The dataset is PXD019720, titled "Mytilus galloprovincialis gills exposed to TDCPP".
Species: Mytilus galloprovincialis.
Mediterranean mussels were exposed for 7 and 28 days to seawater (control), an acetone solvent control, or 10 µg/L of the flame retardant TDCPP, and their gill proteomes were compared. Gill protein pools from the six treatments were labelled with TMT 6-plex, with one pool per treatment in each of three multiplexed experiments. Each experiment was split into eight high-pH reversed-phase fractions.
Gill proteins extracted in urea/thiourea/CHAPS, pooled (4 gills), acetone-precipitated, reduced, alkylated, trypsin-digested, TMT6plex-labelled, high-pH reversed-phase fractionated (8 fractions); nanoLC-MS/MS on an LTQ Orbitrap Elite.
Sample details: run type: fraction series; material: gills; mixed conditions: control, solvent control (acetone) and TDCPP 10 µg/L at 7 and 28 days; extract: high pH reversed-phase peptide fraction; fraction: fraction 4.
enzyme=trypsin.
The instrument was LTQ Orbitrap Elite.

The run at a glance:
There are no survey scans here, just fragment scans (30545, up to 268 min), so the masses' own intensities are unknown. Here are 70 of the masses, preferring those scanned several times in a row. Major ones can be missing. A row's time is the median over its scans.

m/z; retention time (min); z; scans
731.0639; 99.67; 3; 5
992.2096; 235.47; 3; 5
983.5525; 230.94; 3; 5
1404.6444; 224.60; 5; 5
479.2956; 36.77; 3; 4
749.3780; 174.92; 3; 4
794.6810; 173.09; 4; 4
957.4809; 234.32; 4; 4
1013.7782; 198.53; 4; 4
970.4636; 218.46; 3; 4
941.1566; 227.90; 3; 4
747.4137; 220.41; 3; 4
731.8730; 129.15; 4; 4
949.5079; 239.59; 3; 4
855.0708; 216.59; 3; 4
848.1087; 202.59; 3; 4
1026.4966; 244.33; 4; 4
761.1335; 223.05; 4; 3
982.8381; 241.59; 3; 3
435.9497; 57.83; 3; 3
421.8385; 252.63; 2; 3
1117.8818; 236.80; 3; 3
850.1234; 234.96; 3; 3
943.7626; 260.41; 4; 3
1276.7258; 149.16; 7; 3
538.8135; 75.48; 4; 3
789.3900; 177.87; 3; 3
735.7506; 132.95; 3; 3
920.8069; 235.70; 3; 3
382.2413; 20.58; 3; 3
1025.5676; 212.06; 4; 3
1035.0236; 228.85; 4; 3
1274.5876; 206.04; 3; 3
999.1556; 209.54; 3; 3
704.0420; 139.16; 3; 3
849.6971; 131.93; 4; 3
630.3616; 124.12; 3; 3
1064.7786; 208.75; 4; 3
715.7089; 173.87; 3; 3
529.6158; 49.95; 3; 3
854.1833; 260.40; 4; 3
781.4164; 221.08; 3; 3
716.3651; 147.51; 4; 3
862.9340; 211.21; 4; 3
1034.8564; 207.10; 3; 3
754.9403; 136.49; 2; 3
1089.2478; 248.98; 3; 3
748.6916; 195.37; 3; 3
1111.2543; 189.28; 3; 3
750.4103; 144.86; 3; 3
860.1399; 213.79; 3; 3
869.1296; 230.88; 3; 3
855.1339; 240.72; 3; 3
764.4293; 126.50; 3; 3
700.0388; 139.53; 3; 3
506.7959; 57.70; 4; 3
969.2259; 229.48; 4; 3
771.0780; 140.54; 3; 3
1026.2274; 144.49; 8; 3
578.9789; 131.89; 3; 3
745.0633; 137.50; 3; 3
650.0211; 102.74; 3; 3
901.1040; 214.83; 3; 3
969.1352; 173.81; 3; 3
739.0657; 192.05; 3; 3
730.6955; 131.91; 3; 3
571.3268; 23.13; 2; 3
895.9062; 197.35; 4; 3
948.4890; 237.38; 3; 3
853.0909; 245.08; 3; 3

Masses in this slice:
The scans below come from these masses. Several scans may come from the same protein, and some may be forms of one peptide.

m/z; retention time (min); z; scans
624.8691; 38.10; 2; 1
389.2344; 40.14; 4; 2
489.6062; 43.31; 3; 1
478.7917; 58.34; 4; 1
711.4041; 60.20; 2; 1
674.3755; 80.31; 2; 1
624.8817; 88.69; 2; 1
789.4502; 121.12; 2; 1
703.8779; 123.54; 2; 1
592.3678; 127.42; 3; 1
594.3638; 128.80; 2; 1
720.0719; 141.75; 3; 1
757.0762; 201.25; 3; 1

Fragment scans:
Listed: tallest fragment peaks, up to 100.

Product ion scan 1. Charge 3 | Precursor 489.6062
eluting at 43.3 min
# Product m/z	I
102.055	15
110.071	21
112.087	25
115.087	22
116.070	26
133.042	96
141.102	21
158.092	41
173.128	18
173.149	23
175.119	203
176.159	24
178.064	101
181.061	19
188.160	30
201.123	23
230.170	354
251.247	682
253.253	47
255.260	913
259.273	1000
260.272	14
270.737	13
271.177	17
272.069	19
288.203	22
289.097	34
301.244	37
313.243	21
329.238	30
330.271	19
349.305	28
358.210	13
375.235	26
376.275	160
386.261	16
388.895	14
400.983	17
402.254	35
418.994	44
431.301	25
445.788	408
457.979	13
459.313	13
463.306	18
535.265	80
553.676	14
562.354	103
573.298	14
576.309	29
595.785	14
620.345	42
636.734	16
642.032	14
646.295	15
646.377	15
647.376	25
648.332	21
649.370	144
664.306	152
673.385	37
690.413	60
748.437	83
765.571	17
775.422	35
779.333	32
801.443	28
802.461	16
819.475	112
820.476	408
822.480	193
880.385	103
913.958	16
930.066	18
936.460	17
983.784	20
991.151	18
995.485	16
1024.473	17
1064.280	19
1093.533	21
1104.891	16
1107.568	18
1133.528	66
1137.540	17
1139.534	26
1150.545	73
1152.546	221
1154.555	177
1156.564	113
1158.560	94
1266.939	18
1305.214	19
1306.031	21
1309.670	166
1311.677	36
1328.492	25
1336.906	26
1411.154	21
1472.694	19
Candidate: [TMT6plex]-K[TMT6plex]TDEC[Carbamidomethyl]SLR
Confidence: good
Source protein: Uncharacterized protein (MGAL_10B079592, A0A8B6C8Q7)
Explained peaks: 102.055 (imm E), 112.087 (imm R-NH3), 133.042 (imm C(cam)), 158.092 (y1-NH3), 175.119 (y1), 230.170 (intact tag), 271.177 (y2-NH3), 288.203 (y2), 358.210 (y3-NH3), 375.235 (y3), 402.254 (b3++), 535.265 (y4), 646.295 (y5-H2O), 664.306 (y5), 779.333 (y6), 880.385 (y7)

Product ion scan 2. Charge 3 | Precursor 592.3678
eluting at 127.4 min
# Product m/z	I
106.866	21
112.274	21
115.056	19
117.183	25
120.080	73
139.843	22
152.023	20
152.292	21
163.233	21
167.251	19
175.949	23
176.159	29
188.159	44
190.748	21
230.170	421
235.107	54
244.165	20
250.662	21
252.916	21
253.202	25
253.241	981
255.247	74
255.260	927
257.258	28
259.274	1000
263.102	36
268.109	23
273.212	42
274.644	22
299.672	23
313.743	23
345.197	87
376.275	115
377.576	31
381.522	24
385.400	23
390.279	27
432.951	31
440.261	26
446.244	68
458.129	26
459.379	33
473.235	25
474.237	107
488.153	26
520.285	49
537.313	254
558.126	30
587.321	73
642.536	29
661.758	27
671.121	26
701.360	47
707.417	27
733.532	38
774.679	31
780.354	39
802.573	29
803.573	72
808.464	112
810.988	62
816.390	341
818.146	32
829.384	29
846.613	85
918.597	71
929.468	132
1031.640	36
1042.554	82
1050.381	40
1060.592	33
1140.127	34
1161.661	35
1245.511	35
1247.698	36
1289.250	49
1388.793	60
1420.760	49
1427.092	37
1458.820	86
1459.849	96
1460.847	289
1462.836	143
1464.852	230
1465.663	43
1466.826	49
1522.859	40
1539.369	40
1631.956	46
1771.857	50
Candidate: [TMT6plex]-DEINDLLK[TMT6plex]K[TMT6plex]
Confidence: good
Source protein: Selenoprotein F/M domain-containing protein (MGAL_10B046878, A0A8B6G4G0)
Explained peaks: 230.170 (intact tag), 345.197 (b1), 376.275 (y1), 446.244 (a2), 474.237 (b2), 587.321 (b3), 701.360 (b4), 733.532 (y2), 816.390 (b5), 846.613 (y3), 929.468 (b6), 1042.554 (b7)

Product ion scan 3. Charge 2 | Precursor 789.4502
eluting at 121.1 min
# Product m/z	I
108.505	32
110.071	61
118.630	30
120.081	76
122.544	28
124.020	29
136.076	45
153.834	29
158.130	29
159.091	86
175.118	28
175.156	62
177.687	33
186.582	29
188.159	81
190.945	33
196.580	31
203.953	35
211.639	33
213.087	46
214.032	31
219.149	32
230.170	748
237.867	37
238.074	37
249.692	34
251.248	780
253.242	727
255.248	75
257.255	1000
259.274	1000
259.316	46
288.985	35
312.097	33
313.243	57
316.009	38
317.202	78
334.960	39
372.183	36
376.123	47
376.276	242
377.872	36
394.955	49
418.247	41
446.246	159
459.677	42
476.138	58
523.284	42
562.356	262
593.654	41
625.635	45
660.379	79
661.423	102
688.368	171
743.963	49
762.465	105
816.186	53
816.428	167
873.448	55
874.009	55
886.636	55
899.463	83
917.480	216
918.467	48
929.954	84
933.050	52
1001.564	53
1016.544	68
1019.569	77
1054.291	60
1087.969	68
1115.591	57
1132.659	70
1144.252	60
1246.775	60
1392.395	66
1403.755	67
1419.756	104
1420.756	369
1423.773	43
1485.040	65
Candidate: [TMT6plex]-SEIEQTVWK[TMT6plex]
Confidence: firm
Source protein: Band 7 domain-containing protein (MGAL_10B070312, A0A8B6CV33)
Explained peaks: 159.091 (imm W), 230.170 (intact tag), 317.202 (b1), 376.276 (y1), 418.247 (a2), 446.246 (b2), 562.356 (y2), 660.379 (a4), 661.423 (y3), 688.368 (b4), 762.465 (y4), 816.428 (b5), 899.463 (b6-H2O), 917.480 (b6), 1001.564 (y6-H2O), 1016.544 (b7), 1019.569 (y6), 1132.659 (y7)

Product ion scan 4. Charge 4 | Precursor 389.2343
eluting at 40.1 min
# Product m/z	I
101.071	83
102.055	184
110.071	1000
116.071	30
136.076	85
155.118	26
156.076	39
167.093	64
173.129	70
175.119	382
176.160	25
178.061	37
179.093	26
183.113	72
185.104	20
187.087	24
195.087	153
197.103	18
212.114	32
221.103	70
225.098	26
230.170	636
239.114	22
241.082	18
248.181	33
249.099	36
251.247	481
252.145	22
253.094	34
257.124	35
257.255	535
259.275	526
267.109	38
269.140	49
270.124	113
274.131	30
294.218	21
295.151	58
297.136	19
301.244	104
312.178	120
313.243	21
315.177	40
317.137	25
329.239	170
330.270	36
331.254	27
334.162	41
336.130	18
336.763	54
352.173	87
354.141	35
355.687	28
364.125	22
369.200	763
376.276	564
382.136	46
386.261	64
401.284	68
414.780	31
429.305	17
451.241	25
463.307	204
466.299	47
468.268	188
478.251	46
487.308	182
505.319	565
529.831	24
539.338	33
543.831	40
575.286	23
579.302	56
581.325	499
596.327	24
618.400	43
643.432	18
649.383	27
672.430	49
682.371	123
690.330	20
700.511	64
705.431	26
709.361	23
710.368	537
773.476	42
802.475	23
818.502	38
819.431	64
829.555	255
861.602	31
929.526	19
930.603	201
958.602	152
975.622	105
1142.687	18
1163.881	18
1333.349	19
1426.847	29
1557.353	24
Candidate: [TMT6plex]-K[TMT6plex]LEEQVGHR
Confidence: firm
Source protein: protein kinase C (MGAL_10B001496, A0A8B6GB29)
Explained peaks: 101.071 (imm Q), 102.055 (imm E), 110.071 (imm H), 175.119 (y1), 185.104 (y3++), 230.170 (intact tag), 294.218 (b1++), 295.151 (y2-NH3), 312.178 (y2), 352.173 (y3-NH3), 369.200 (y3), 451.241 (y4-NH3), 468.268 (y4), 543.831 (b5++), 579.302 (y5-NH3), 596.327 (y5), 700.511 (b2), 829.555 (b3), 930.603 (a4), 958.602 (b4)

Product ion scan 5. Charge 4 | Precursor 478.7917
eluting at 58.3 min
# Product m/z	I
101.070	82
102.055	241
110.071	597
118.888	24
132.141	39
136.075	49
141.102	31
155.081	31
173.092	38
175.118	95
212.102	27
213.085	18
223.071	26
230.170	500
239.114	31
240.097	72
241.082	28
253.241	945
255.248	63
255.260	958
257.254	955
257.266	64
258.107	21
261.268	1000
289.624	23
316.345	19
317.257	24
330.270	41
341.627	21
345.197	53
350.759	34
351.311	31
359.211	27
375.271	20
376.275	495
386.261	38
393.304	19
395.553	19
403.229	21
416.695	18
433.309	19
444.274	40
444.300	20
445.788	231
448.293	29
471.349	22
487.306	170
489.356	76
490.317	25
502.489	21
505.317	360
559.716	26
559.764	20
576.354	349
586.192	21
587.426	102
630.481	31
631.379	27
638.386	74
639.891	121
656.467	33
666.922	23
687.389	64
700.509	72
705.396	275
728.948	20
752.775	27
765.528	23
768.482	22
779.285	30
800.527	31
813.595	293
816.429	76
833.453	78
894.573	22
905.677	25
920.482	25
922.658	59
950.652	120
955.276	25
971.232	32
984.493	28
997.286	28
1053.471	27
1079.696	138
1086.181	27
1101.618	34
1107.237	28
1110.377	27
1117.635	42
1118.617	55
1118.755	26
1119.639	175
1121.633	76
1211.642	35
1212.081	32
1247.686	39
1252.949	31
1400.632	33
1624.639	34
Candidate: [TMT6plex]-K[TMT6plex]ILHEQEAEK[TMT6plex]
Confidence: firm
Source protein: EDR1/CTR1/ARMC3-like peptidase-like domain-containing protein (MGAL_10B053277, A0A8B6FWK6)
Explained peaks: 101.070 (imm Q), 102.055 (imm E), 110.071 (imm H), 230.170 (intact tag), 350.759 (b2++), 376.275 (y1), 487.306 (y2-H2O), 505.317 (y2), 576.354 (y3), 587.426 (b1), 687.389 (y4-H2O), 700.509 (b2), 705.396 (y4), 813.595 (b3), 816.429 (y5-NH3), 833.453 (y5), 922.658 (a4), 950.652 (b4), 1079.696 (b5)

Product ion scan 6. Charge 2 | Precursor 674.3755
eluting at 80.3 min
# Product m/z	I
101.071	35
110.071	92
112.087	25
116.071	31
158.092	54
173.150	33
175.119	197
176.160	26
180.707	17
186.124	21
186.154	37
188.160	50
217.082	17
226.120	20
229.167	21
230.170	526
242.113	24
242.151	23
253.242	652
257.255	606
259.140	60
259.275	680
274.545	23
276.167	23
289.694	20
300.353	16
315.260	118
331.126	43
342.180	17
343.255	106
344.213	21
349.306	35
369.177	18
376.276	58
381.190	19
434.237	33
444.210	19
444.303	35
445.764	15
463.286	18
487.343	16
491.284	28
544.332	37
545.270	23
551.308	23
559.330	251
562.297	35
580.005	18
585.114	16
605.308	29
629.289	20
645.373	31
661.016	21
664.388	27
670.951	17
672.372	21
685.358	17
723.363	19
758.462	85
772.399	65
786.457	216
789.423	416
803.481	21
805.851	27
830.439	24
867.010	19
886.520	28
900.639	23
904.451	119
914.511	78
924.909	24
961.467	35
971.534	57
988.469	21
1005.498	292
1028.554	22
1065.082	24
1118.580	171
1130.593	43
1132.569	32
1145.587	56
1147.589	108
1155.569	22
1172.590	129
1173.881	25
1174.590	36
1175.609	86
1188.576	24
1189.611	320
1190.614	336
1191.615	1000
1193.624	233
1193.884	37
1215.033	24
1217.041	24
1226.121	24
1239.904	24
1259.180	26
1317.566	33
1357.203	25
Candidate: [TMT6plex]-LTDNLQGTTR
Confidence: firm
Source protein: Type II protein arginine methyltransferase (MGAL_10B092795, A0A8B6BMR9)
Explained peaks: 101.071 (imm Q), 112.087 (imm R-NH3), 158.092 (y1-NH3), 175.119 (y1), 230.170 (intact tag), 259.140 (y2-NH3), 276.167 (y2), 315.260 (a1), 331.126 (int. TDN), 343.255 (b1), 434.237 (y4), 444.210 (int. TDNL), 444.303 (b2), 545.270 (y5-NH3), 559.330 (b3), 562.297 (y5), 758.462 (a5), 772.399 (y7-NH3), 786.457 (b5), 789.423 (y7), 886.520 (a6), 904.451 (y8), 914.511 (b6), 971.534 (b7), 988.469 (y9-NH3), 1005.498 (y9)

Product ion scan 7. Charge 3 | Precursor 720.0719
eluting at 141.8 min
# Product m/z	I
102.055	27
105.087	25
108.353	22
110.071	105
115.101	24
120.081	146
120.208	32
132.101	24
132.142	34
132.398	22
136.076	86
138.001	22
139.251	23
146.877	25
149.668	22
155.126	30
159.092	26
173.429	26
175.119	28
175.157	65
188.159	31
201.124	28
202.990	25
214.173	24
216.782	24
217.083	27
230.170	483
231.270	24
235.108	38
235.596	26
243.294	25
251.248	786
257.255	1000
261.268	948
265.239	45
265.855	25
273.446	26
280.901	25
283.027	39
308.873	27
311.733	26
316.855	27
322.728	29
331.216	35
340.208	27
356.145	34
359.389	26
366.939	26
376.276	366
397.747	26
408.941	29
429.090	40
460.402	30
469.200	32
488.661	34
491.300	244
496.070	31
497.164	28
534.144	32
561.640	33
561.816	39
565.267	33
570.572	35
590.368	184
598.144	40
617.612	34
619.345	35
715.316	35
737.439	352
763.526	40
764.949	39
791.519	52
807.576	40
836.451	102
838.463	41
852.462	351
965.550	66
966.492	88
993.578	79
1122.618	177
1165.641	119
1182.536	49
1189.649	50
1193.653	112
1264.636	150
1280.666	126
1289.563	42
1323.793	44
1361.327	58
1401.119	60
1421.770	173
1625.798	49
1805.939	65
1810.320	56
Candidate: [TMT6plex]-GK[TMT6plex]FSDEAIDFVDK[TMT6plex]
Confidence: firm
Source protein: mitogen-activated protein kinase kinase (MGAL_10B007939, A0A8B6CWY2)
Explained peaks: 102.055 (imm E), 120.081 (imm F), 230.170 (intact tag), 322.728 (b2++), 376.276 (y1), 491.300 (y2), 561.816 (b6++), 590.368 (y3), 737.439 (y4), 763.526 (a3), 791.519 (b3), 852.462 (y5), 965.550 (y6), 993.578 (b5), 1122.618 (b6), 1165.641 (y8), 1193.653 (b7), 1280.666 (y9), 1421.770 (b9)

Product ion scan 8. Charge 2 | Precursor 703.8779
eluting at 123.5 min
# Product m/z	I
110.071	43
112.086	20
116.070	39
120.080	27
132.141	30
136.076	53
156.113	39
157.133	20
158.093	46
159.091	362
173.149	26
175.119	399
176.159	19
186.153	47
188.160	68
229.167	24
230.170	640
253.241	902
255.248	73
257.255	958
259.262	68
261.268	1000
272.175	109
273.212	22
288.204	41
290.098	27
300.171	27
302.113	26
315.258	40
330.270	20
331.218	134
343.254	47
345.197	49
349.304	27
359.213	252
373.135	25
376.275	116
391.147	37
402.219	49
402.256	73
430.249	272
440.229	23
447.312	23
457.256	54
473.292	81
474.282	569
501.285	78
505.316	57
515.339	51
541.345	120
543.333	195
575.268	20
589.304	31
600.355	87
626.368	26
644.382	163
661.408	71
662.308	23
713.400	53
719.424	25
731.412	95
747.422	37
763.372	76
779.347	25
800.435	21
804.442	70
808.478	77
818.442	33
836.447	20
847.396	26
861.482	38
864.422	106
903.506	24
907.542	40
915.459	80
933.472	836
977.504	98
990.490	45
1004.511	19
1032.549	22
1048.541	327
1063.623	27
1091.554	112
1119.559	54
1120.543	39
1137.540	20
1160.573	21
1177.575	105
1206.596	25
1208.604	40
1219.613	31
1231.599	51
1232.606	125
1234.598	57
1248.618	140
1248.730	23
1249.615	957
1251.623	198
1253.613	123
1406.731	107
Candidate: [TMT6plex]-EALTSSDWIR
Confidence: firm
Source protein: Nicotinamide mononucleotide adenylyltransferase (MGAL_10B009815, A0A8B6DZF1)
Explained peaks: 112.086 (imm R-NH3), 158.093 (y1-NH3), 159.091 (imm W), 175.119 (y1), 230.170 (intact tag), 288.204 (y2), 290.098 (int. SSD), 331.218 (a1), 359.213 (b1), 391.147 (int. TSSD), 402.256 (a2), 430.249 (b2), 457.256 (y3-NH3), 474.282 (y3), 515.339 (a3), 543.333 (b3), 589.304 (y4), 626.368 (b4-H2O), 644.382 (b4), 713.400 (b5-H2O), 731.412 (b5), 763.372 (y6), 800.435 (b6-H2O), 818.442 (b6), 847.396 (y7-NH3), 864.422 (y7), 915.459 (b7-H2O), 933.472 (b7), 977.504 (y8), 1048.541 (y9), 1091.554 (a8), 1119.559 (b8)
Likely co-fragmented peptide: [TMT6plex]-DGVVFGVEK[TMT6plex], charge 2, m/z 704.42; its peaks: 376.275 (y1), 402.219 (b2), 501.285 (b3), 505.316 (y2), 600.355 (b4), 661.408 (y4), 747.422 (b5), 804.442 (b6), 808.478 (y5), 907.542 (y6), 1032.549 (b8)

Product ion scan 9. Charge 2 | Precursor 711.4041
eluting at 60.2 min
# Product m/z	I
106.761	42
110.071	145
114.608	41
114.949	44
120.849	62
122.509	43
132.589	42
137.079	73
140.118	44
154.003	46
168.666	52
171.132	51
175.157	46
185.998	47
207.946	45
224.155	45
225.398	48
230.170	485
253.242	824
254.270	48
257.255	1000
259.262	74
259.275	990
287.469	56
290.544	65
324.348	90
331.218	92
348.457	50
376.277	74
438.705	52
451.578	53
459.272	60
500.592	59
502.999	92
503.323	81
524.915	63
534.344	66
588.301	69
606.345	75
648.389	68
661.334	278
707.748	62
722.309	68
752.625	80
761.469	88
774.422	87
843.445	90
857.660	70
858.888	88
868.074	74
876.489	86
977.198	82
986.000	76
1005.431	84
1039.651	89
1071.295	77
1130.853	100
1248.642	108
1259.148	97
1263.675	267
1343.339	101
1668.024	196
Candidate: [TMT6plex]-TQSDLNTGK[TMT6plex]
Confidence: good
Source protein: ESCRT-I complex subunit TSG101 (MGAL_10B039327, A0A8B6C846)
Explained peaks: 230.170 (intact tag), 331.218 (b1), 376.277 (y1), 459.272 (b2), 534.344 (y3), 648.389 (y4), 661.334 (b4), 761.469 (y5), 774.422 (b5), 876.489 (y6)

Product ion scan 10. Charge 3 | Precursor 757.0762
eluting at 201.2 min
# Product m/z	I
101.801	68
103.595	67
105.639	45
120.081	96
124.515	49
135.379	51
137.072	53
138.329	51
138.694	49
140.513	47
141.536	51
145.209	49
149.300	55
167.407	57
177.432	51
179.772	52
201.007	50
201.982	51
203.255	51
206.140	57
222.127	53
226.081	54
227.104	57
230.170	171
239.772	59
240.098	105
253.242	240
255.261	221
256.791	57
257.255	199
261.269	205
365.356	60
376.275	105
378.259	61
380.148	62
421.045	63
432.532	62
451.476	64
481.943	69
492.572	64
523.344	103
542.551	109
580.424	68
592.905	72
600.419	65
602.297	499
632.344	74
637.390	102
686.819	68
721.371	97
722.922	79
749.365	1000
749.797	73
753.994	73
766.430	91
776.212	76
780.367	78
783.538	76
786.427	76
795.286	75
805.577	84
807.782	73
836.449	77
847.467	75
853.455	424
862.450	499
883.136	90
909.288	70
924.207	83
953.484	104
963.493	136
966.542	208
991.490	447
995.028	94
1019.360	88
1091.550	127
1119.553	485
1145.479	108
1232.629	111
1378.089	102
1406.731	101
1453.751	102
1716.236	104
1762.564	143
Candidate: [TMT6plex]-EDQFLEQLALSENFK[TMT6plex]
Confidence: firm
Source protein: VWFA domain-containing protein (MGAL_10B045153, A0A8B6F364)
Explained peaks: 120.081 (imm F), 230.170 (intact tag), 376.275 (y1), 523.344 (y2), 602.297 (b3), 637.390 (y3), 721.371 (a4), 749.365 (b4), 766.430 (y4), 853.455 (y5), 862.450 (b5), 963.493 (a6), 966.542 (y6), 991.490 (b6), 1091.550 (a7), 1119.553 (b7), 1232.629 (b8)

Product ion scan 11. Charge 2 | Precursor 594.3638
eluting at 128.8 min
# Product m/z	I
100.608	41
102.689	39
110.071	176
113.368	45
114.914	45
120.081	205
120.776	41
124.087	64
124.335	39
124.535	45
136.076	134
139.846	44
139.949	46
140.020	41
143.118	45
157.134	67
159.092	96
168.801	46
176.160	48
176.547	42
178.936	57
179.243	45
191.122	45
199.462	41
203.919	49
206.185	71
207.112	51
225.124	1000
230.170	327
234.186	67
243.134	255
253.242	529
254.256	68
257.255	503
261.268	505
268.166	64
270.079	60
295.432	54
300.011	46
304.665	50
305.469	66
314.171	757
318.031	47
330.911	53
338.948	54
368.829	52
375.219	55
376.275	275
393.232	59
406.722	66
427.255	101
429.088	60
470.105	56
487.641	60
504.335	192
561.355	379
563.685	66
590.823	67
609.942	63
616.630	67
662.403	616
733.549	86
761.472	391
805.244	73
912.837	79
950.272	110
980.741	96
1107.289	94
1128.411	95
Candidate: [Acetyl]-TVAIVTGGAK[TMT6plex]
Confidence: firm
Source protein: 15-hydroxyprostaglandin dehydrogenase [NAD(+)] (MGAL_10B059740, A0A8B6EKZ9)
Explained peaks: 225.124 (b2-H2O), 230.170 (intact tag), 243.134 (b2), 314.171 (b3), 376.275 (y1), 427.255 (b4), 504.335 (y3), 561.355 (y4), 662.403 (y5), 761.472 (y6)

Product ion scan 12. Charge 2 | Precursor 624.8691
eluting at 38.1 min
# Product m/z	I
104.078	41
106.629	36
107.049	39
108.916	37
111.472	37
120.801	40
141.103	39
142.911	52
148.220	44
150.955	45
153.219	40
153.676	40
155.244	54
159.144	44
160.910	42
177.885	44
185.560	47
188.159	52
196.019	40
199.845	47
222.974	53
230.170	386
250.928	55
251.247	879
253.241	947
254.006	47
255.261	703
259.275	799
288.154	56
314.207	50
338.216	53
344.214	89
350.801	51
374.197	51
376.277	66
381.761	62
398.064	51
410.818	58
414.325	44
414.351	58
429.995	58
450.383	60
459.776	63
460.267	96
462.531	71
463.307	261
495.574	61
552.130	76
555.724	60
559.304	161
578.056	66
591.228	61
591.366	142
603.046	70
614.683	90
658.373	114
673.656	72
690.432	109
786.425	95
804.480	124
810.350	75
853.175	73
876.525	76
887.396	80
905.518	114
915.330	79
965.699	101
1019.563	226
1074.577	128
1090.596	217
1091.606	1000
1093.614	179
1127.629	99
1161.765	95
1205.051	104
Candidate: [TMT6plex]-NTNVQSK[TMT6plex]
Confidence: good
Source protein: EDR1/CTR1/ARMC3-like peptidase-like domain-containing protein (MGAL_10B053277, A0A8B6FWK6)
Explained peaks: 230.170 (intact tag), 344.214 (b1), 376.277 (y1), 463.307 (y2), 559.304 (b3), 591.366 (y3), 658.373 (b4), 690.432 (y4), 786.425 (b5), 804.480 (y5), 905.518 (y6)

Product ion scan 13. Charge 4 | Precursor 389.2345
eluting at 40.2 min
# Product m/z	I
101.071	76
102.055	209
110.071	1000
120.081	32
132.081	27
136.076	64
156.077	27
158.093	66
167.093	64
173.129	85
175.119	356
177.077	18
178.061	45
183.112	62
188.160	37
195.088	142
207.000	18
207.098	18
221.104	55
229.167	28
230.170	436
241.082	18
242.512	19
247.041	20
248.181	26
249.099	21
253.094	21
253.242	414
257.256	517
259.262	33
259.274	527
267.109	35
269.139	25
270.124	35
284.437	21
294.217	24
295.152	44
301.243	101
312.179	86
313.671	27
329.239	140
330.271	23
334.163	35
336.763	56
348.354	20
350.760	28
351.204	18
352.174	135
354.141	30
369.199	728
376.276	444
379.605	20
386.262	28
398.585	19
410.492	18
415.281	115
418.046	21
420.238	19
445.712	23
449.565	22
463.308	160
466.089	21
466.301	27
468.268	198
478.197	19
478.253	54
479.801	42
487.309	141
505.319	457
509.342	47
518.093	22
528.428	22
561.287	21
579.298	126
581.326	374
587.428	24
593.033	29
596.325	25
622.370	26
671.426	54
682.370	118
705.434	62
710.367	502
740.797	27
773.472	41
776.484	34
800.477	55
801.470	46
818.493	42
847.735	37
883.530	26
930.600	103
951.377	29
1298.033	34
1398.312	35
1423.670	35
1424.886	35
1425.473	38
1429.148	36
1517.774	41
The same precursor as scan 4 and at about the same time. Shared peaks include scan 4's b1++, y1, y2, y3, y4 and y5.
Candidate: [TMT6plex]-K[TMT6plex]LEEQVGHR
Confidence: firm
Source protein: protein kinase C (MGAL_10B001496, A0A8B6GB29)
Explained peaks: 101.071 (imm Q), 102.055 (imm E), 110.071 (imm H), 158.093 (y1-NH3), 175.119 (y1), 230.170 (intact tag), 294.217 (b1++), 295.152 (y2-NH3), 312.179 (y2), 350.760 (b2++), 352.174 (y3-NH3), 369.199 (y3), 415.281 (b3++), 468.268 (y4), 479.801 (b4++), 579.298 (y5-NH3), 587.428 (b1), 596.325 (y5)

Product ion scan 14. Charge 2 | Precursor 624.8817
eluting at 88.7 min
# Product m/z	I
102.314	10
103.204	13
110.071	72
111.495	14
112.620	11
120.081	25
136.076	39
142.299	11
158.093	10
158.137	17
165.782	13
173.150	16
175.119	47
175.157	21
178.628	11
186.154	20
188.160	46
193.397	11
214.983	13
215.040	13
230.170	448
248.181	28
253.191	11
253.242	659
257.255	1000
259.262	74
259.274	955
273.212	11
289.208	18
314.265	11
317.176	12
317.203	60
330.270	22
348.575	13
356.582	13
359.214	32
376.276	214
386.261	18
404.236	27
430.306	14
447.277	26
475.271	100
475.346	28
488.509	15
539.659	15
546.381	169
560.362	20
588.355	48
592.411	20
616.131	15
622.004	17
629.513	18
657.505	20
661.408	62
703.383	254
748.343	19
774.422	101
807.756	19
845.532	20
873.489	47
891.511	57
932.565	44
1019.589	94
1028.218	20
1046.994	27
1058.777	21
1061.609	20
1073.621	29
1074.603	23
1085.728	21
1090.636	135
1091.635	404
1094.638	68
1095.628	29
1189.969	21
Candidate: [TMT6plex]-SSALDAVK[TMT6plex]
Confidence: firm
Source protein: Band 7 domain-containing protein (MGAL_10B070312, A0A8B6CV33)
Explained peaks: 230.170 (intact tag), 289.208 (a1), 317.203 (b1), 376.276 (y1), 404.236 (b2), 447.277 (a3), 475.271 (b3), 475.346 (y2), 546.381 (y3), 560.362 (a4), 588.355 (b4), 661.408 (y4), 703.383 (b5), 774.422 (b6), 845.532 (y6), 873.489 (b7), 932.565 (y7)

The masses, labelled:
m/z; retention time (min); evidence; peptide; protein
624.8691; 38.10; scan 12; [TMT6plex]-NTNVQSK[TMT6plex]; EDR1/CTR1/ARMC3-like peptidase-like domain-containing protein (A0A8B6FWK6)
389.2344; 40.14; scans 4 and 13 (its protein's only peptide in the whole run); [TMT6plex]-K[TMT6plex]LEEQVGHR; protein kinase C (A0A8B6GB29) (rests on one peptide)
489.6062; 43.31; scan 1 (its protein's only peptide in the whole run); [TMT6plex]-K[TMT6plex]TDEC[Carbamidomethyl]SLR; Uncharacterized protein (A0A8B6C8Q7) (rests on one peptide)
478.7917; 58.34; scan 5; [TMT6plex]-K[TMT6plex]ILHEQEAEK[TMT6plex]; EDR1/CTR1/ARMC3-like peptidase-like domain-containing protein (A0A8B6FWK6)
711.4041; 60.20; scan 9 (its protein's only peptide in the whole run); [TMT6plex]-TQSDLNTGK[TMT6plex]; ESCRT-I complex subunit TSG101 (A0A8B6C846) (rests on one peptide)
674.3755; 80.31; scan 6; [TMT6plex]-LTDNLQGTTR; Type II protein arginine methyltransferase (A0A8B6BMR9)
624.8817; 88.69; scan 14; [TMT6plex]-SSALDAVK[TMT6plex]; Band 7 domain-containing protein (A0A8B6CV33)
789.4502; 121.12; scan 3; [TMT6plex]-SEIEQTVWK[TMT6plex]; Band 7 domain-containing protein (A0A8B6CV33)
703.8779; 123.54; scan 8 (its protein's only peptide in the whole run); [TMT6plex]-EALTSSDWIR; Nicotinamide mononucleotide adenylyltransferase (A0A8B6DZF1) (rests on one peptide)
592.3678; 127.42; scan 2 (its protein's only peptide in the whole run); [TMT6plex]-DEINDLLK[TMT6plex]K[TMT6plex]; Selenoprotein F/M domain-containing protein (A0A8B6G4G0) (rests on one peptide)
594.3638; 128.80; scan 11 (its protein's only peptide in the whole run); [Acetyl]-TVAIVTGGAK[TMT6plex]; 15-hydroxyprostaglandin dehydrogenase [NAD(+)] (A0A8B6EKZ9) (rests on one peptide)
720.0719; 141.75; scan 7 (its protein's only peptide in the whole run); [TMT6plex]-GK[TMT6plex]FSDEAIDFVDK[TMT6plex]; mitogen-activated protein kinase kinase (A0A8B6CWY2) (rests on one peptide)
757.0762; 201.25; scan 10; [TMT6plex]-EDQFLEQLALSENFK[TMT6plex]; VWFA domain-containing protein (A0A8B6F364)

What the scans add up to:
- Scans 3 and 14: 2 peptides of Band 7 domain-containing protein (MGAL_10B070312, A0A8B6CV33). These scans cover residues 123-130 and 146-154 of its 328 residues.
- Scans 5 and 12: 2 peptides of EDR1/CTR1/ARMC3-like peptidase-like domain-containing protein (MGAL_10B053277, A0A8B6FWK6). These scans cover residues 352-361 and 495-501 of its 887 residues.